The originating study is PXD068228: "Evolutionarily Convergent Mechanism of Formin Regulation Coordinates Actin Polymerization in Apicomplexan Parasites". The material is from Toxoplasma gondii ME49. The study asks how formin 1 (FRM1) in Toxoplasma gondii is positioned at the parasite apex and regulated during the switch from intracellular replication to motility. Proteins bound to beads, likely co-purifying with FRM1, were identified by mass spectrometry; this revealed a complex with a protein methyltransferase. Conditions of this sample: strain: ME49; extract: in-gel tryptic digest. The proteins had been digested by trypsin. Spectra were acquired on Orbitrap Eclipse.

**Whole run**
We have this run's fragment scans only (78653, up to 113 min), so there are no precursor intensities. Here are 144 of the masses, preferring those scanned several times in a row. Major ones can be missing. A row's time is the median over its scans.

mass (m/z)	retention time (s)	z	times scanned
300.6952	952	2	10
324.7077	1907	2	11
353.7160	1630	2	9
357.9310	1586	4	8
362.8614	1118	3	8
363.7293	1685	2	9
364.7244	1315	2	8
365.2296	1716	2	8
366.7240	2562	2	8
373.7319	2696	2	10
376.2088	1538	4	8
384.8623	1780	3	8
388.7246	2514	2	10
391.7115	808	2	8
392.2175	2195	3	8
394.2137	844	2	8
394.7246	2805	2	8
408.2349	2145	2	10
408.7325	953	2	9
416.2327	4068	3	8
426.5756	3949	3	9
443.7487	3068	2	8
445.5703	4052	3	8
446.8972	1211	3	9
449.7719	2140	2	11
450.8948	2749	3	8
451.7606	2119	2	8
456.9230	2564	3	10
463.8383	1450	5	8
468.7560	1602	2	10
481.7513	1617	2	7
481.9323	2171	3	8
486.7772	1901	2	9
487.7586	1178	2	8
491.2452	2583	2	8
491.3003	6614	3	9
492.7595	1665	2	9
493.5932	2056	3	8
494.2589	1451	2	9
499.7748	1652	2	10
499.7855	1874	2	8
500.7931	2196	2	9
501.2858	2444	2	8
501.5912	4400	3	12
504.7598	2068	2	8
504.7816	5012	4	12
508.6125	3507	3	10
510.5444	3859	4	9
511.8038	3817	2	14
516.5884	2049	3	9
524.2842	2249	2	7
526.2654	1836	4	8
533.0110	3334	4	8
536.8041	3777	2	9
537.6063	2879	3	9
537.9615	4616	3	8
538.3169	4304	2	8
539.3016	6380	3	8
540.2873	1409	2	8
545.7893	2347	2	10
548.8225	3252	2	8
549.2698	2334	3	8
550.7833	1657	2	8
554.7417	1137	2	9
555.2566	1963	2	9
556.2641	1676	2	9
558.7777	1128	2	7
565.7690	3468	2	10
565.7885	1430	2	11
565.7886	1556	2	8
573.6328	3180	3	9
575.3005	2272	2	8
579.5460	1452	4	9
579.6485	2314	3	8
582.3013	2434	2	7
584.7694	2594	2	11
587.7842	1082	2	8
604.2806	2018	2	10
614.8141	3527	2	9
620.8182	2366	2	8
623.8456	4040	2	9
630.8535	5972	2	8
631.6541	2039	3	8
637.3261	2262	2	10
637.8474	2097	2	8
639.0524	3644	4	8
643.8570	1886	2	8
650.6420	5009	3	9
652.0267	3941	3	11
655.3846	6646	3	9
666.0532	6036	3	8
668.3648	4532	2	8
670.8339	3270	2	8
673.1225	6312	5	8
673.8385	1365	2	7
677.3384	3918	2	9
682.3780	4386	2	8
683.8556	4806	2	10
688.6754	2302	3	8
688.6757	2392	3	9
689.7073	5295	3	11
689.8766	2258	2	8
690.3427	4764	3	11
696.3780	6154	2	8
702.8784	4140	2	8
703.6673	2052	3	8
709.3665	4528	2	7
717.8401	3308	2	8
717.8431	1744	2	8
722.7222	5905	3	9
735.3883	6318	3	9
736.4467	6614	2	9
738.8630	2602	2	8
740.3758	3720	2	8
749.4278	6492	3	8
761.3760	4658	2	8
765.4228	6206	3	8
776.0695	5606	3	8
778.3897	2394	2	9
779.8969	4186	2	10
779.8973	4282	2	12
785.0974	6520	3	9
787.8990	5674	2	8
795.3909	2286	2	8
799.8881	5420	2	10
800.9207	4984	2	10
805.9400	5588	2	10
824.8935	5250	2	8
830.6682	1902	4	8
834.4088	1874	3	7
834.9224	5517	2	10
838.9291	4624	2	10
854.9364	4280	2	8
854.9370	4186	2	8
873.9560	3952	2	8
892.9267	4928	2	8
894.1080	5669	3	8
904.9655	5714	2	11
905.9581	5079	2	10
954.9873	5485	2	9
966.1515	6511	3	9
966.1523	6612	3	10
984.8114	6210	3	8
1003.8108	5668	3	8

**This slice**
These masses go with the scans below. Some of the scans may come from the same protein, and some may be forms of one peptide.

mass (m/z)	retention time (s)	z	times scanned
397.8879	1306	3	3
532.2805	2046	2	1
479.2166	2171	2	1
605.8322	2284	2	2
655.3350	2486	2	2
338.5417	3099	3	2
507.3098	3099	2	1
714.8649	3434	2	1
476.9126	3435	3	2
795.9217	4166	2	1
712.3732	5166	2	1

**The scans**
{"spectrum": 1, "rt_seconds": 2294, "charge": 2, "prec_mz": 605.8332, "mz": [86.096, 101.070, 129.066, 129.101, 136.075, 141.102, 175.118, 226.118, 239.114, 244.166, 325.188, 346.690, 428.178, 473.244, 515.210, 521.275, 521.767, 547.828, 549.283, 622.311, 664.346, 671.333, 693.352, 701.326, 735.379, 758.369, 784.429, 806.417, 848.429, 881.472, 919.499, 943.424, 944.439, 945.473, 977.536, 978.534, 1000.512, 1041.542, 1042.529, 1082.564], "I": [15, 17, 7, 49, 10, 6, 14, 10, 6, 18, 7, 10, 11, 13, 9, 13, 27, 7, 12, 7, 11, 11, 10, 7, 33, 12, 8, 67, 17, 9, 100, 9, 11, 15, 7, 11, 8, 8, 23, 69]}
Best hit: KYLAANFVER 99%
Protein: DEAD/DEAH box helicase domain-containing protein (TGME49_294350, A0A125YTI6)
Labelled peaks:
ion	m/z
y1	175.118
y5	664.346
y6	735.379
y7	806.417
y8	919.499
y9	1082.564
imm(L/I)	86.096
imm(Y)	136.075

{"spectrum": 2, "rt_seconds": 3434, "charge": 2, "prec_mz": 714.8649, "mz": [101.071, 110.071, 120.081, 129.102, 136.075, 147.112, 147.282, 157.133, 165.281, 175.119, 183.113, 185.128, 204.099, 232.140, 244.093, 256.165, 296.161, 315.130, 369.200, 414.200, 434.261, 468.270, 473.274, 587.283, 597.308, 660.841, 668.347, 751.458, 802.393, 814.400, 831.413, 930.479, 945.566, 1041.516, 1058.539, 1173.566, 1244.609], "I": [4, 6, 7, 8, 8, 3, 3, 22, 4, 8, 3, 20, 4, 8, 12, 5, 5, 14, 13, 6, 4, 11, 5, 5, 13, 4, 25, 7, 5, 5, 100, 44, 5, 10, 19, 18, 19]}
Best hit: ALADQVYAEVHGR 99%
Protein: DEAD/DEAH box helicase domain-containing protein (TGME49_294350, A0A125YTI6)
Labelled peaks:
ion	m/z
y1	175.119
y2	232.140
y3	369.200
y4	468.270
y5	597.308
y6	668.347
y7	831.413
y8	930.479
y9	1058.539
y10	1173.566
y10(2+)	587.283
y11	1244.609
b2	185.128
b3	256.165
y9-NH3	1041.516
b8-H2O	814.400
a2	157.133
int(DQ)	244.093
int(ADQ)	315.130
int(ADQV)	414.200
imm(Q)	101.071
imm(H)	110.071
imm(Y)	136.075

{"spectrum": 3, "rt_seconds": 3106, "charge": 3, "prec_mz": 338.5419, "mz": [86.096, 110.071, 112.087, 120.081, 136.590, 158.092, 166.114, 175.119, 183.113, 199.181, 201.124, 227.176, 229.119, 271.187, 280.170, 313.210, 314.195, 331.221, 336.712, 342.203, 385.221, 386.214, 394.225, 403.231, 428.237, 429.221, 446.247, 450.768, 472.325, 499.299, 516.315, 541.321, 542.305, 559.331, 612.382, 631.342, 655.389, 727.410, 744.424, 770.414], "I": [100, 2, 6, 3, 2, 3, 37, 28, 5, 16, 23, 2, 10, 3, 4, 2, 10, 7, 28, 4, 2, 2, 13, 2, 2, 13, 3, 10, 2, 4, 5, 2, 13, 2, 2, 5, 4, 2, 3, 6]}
Best hit: LLDLIDRR 99%
Protein: DEAD/DEAH box helicase domain-containing protein (TGME49_294350, A0A125YTI6)
Labelled peaks:
ion	m/z
y1	175.119
y2	331.221
y2(2+)	166.114
y3	446.247
y4	559.331
y4(2+)	280.170
y5(2+)	336.712
y6(2+)	394.225
y7(2+)	450.768
b2	227.176
b3	342.203
y1-NH3	158.092
y2-H2O	313.210
y2-NH3	314.195
y3-H2O	428.237
y3-NH3	429.221
y4-H2O	541.321
y4-NH3	542.305
y5-NH3	655.389
y6-NH3	770.414
y6-H2O(2+)	385.221
a2	199.181
int(LD-CO)	201.124
int(LD)	229.119
imm(L/I)	86.096
imm(R-NH3)	112.087

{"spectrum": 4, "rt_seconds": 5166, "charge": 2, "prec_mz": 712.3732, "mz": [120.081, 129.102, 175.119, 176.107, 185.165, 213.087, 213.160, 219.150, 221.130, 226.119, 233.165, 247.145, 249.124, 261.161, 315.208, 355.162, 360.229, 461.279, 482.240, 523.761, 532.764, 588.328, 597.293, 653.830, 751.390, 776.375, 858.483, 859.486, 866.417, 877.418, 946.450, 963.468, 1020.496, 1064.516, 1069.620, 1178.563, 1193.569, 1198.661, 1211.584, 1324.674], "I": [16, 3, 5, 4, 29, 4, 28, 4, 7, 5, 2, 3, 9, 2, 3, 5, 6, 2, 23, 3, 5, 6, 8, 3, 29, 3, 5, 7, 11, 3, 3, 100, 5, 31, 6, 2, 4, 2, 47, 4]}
Best hit: VLFTPDYWQVR 99%
Protein: DEAD/DEAH box helicase domain-containing protein (TGME49_294350, A0A125YTI6)
Labelled peaks:
ion	m/z
y1	175.119
y4	588.328
y5	751.390
y6	866.417
y7	963.468
y7(2+)	482.240
y8	1064.516
y8(2+)	532.764
y9	1211.584
y10	1324.674
b2	213.160
b3	360.229
b4	461.279
y7-NH3	946.450
y8-H2O(2+)	523.761
y9-H2O	1193.569
y9-H2O(2+)	597.293
y10-H2O(2+)	653.830
a2	185.165
int(PD)	213.087
int(FT-CO)	221.130
int(LF-CO)	233.165
int(FT)	249.124
int(LF)	261.161
imm(F)	120.081

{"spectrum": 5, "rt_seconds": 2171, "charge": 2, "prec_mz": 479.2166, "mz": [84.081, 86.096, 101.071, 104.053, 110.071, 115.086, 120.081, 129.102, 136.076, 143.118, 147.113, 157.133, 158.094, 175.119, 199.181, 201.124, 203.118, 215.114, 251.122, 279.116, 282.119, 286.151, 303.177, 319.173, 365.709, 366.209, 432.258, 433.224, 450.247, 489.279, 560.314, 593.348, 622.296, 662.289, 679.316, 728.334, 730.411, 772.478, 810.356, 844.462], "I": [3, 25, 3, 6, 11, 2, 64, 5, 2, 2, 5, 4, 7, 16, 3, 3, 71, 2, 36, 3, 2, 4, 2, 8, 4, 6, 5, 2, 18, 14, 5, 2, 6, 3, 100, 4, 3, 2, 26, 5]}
Best hit: FMGGDFQR 99%
Protein: DEAD/DEAH box helicase domain-containing protein (TGME49_294350, A0A125YTI6)
Labelled peaks:
ion	m/z
y1	175.119
y2	303.177
y3	450.247
y5	622.296
y6	679.316
y7	810.356
b2	279.116
y1-NH3	158.094
y2-NH3	286.151
y3-NH3	433.224
y6-NH3	662.289
a2	251.122
imm(Q)	101.071
imm(M)	104.053
imm(F)	120.081

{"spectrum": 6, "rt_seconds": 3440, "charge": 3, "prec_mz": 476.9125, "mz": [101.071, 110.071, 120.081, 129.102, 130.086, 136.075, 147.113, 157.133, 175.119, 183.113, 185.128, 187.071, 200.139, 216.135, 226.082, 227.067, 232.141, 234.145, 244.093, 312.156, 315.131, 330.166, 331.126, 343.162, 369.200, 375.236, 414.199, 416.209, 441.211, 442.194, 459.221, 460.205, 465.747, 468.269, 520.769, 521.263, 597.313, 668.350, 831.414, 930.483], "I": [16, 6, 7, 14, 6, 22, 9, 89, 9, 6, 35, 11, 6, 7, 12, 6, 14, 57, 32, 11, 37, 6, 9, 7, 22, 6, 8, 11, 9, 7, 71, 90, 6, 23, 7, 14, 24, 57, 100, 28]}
Same neutral mass as scan 2, in a different charge state and at about the same time. Shared peaks include scan 2's y1, y2, y3, y4, y5, y6, y7 and y8.
Best hit: ALADQVYAEVHGR 99%
Protein: DEAD/DEAH box helicase domain-containing protein (TGME49_294350, A0A125YTI6)
Labelled peaks:
ion	m/z
y1	175.119
y2	232.141
y3	369.200
y4	468.269
y5	597.313
y6	668.350
y7	831.414
y7(2+)	416.209
y8	930.483
y8(2+)	465.747
b2	185.128
y9-H2O(2+)	520.769
y9-NH3(2+)	521.263
a2	157.133
int(AD)	187.071
int(DQ)	244.093
int(ADQ)	315.131
int(DQV)	343.162
int(ADQV)	414.199
imm(Q)	101.071
imm(H)	110.071
imm(Y)	136.075

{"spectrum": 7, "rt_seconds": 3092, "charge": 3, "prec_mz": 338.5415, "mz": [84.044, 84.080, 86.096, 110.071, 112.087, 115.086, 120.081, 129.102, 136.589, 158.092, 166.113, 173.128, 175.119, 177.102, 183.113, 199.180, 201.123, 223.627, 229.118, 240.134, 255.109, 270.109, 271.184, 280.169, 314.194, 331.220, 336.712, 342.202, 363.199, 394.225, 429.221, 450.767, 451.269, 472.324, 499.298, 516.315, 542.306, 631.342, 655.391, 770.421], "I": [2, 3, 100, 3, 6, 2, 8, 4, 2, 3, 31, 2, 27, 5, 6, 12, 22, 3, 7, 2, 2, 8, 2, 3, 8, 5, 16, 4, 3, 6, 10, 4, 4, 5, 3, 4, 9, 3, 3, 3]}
Same precursor as scan 3 and at about the same time. Recurring here: that scan's b3, y1, y2, y2(2+), y4(2+), y5(2+), y6(2+) and y7(2+).
Best hit: LLDLIDRR 99%
Protein: DEAD/DEAH box helicase domain-containing protein (TGME49_294350, A0A125YTI6)
Labelled peaks:
ion	m/z
y1	175.119
y2	331.220
y2(2+)	166.113
y3(2+)	223.627
y4(2+)	280.169
y5(2+)	336.712
y6(2+)	394.225
y7(2+)	450.767
b3	342.202
y1-NH3	158.092
y2-NH3	314.194
y3-NH3	429.221
y4-NH3	542.306
y5-NH3	655.391
y6-NH3	770.421
a2	199.180
int(LD-CO)	201.123
int(LD)	229.118
imm(L/I)	86.096
imm(R-NH3)	112.087
y7(2+) M+1	451.269

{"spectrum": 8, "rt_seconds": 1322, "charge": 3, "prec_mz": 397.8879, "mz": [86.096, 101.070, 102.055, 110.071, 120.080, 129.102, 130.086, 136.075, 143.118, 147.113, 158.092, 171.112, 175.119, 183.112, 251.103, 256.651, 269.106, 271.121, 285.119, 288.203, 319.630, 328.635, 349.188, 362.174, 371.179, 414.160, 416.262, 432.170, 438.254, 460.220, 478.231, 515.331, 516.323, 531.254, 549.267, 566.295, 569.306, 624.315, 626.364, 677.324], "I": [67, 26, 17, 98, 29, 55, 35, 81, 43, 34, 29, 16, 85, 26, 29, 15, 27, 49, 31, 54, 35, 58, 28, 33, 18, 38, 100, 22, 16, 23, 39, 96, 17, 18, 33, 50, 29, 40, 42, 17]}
Best hit: KGYEAQVQLR 99%
Protein: DEAD/DEAH box helicase domain-containing protein (TGME49_294350, A0A125YTI6)
Labelled peaks:
ion	m/z
y1	175.119
y2	288.203
y3	416.262
y4	515.331
b3	349.188
b4	478.231
b5	549.267
b6	677.324
y1-NH3	158.092
y5-NH3	626.364
b4-H2O	460.220
b5-H2O	531.254
imm(L/I)	86.096
imm(Q)	101.070
imm(E)	102.055
imm(Y)	136.075

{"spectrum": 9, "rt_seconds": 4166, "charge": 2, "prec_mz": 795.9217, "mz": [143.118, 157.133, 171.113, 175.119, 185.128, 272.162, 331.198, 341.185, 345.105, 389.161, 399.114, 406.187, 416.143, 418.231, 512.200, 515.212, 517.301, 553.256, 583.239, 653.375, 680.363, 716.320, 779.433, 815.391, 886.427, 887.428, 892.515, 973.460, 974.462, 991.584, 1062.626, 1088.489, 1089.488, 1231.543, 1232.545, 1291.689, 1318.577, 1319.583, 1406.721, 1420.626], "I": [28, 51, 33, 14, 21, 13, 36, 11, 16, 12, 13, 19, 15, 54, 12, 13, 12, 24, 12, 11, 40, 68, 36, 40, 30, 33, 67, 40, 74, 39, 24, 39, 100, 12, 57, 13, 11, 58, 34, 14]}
Best hit: AIDNDAVIVYVSPSK 99%
Protein: DEAD/DEAH box helicase domain-containing protein (TGME49_294350, A0A125YTI6)
Labelled peaks:
ion	m/z
y3	331.198
y4	418.231
y5	517.301
y6	680.363
y7	779.433
y8	892.515
y9	991.584
y10	1062.626
y12	1291.689
y13	1406.721
b2	185.128
b5-NH3	512.200
b6-NH3	583.239
a2	157.133
a3	272.162
int(DND)	345.105
int(DNDA)	416.143

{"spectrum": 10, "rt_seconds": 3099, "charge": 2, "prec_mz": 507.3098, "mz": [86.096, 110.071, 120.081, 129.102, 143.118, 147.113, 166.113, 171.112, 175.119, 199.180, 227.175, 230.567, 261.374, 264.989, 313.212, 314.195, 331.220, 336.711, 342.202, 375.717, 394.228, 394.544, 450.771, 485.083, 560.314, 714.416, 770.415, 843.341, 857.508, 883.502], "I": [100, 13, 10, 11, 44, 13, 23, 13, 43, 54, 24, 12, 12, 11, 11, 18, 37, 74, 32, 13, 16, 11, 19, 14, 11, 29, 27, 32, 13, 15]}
The same neutral mass as scan 3, at another charge and at about the same time. The peaks in common include scan 3's b2, b3, y1, y2, y5(2+), y6(2+) and y7(2+).
Best hit: LLDLIDRR 99%
Protein: DEAD/DEAH box helicase domain-containing protein (TGME49_294350, A0A125YTI6)
Labelled peaks:
ion	m/z
y1	175.119
y2	331.220
y5(2+)	336.711
y6(2+)	394.228
y7(2+)	450.771
b2	227.175
b3	342.202
y2-H2O	313.212
y2-NH3	314.195
y6-NH3	770.415
y7-NH3	883.502
a2	199.180
imm(L/I)	86.096

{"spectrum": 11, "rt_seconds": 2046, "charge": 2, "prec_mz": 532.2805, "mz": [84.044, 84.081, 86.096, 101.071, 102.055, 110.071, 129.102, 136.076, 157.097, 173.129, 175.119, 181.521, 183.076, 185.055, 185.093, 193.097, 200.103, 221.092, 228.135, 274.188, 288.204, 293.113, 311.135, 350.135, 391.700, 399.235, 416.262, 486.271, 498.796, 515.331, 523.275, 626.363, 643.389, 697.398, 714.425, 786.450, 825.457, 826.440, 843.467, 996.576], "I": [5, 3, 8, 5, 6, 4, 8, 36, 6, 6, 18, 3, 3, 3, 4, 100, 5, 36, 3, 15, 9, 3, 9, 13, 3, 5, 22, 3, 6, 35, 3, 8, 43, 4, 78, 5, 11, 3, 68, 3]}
Relative to scan 8, the neutral mass is about 128.10 Da lighter. Shared peaks include that scan's y1, y2, y3 and y4. Shifted by that mass: that scan's b3 to 221.092 (b2 here), b4 to 350.135 (b3 here).
Best hit: GYEAQVQLR 99%
Protein: DEAD/DEAH box helicase domain-containing protein (TGME49_294350, A0A125YTI6)
Labelled peaks:
ion	m/z
y1	175.119
y2	288.204
y3	416.262
y4	515.331
y5	643.389
y6	714.425
y7	843.467
b2	221.092
b3	350.135
y3-NH3	399.235
y5-NH3	626.363
y6-NH3	697.398
y7-H2O	825.457
y7-NH3	826.440
a2	193.097
precursor-H2O(2+)	523.275
int(AQ)	200.103
int(QV)	228.135
int(YE)	293.113
imm(E-H2O)	84.044
imm(L/I)	86.096
imm(Q)	101.071
imm(E)	102.055
imm(Y)	136.076

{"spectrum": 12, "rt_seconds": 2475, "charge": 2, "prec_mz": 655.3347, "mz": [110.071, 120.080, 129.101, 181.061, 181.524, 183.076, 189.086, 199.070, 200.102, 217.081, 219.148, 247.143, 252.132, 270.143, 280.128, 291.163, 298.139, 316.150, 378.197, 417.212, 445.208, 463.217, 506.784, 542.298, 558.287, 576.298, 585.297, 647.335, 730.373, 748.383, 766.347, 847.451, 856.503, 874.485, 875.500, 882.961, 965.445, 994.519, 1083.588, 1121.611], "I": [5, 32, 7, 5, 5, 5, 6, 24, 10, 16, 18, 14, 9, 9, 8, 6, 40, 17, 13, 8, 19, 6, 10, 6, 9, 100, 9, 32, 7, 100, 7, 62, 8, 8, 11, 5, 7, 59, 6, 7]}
Best hit: ESVFVTAPTSSGK 99%
Protein: DEAD/DEAH box helicase domain-containing protein (TGME49_294350, A0A125YTI6)
Labelled peaks:
ion	m/z
y3	291.163
y4	378.197
y6	576.298
y7	647.335
y8	748.383
y9	847.451
y10	994.519
b2	217.081
b3	316.150
b4	463.217
y1-H2O	129.101
y6-H2O	558.287
y8-H2O	730.373
b2-H2O	199.070
b3-H2O	298.139
b4-H2O	445.208
a2	189.086
int(VF-CO)	219.148
int(VF)	247.143
int(TAP-H2O)	252.132
int(TAP)	270.143
imm(F)	120.080

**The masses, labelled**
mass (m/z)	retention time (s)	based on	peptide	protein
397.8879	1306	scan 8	KGYEAQVQLR	DEAD/DEAH box helicase domain-containing protein (A0A125YTI6)
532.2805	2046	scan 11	GYEAQVQLR	DEAD/DEAH box helicase domain-containing protein (A0A125YTI6)
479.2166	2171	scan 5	FMGGDFQR	DEAD/DEAH box helicase domain-containing protein (A0A125YTI6)
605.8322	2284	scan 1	KYLAANFVER	DEAD/DEAH box helicase domain-containing protein (A0A125YTI6)
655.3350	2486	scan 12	ESVFVTAPTSSGK	DEAD/DEAH box helicase domain-containing protein (A0A125YTI6)
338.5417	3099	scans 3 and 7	LLDLIDRR	DEAD/DEAH box helicase domain-containing protein (A0A125YTI6)
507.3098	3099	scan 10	LLDLIDRR	DEAD/DEAH box helicase domain-containing protein (A0A125YTI6)
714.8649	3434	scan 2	ALADQVYAEVHGR	DEAD/DEAH box helicase domain-containing protein (A0A125YTI6)
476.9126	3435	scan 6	ALADQVYAEVHGR	DEAD/DEAH box helicase domain-containing protein (A0A125YTI6)
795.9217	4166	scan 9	AIDNDAVIVYVSPSK	DEAD/DEAH box helicase domain-containing protein (A0A125YTI6)
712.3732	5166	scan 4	VLFTPDYWQVR	DEAD/DEAH box helicase domain-containing protein (A0A125YTI6)

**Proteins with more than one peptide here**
- Scans 1, 2, 3, 4, 5, 6, 7, 8, 9, 10, 11 and 12: 9 peptides of DEAD/DEAH box helicase domain-containing protein (TGME49_294350, A0A125YTI6). These scans cover residues 1319-1336, 1348-1379, 1400-1427 and 1440-1449 of its 2434 residues.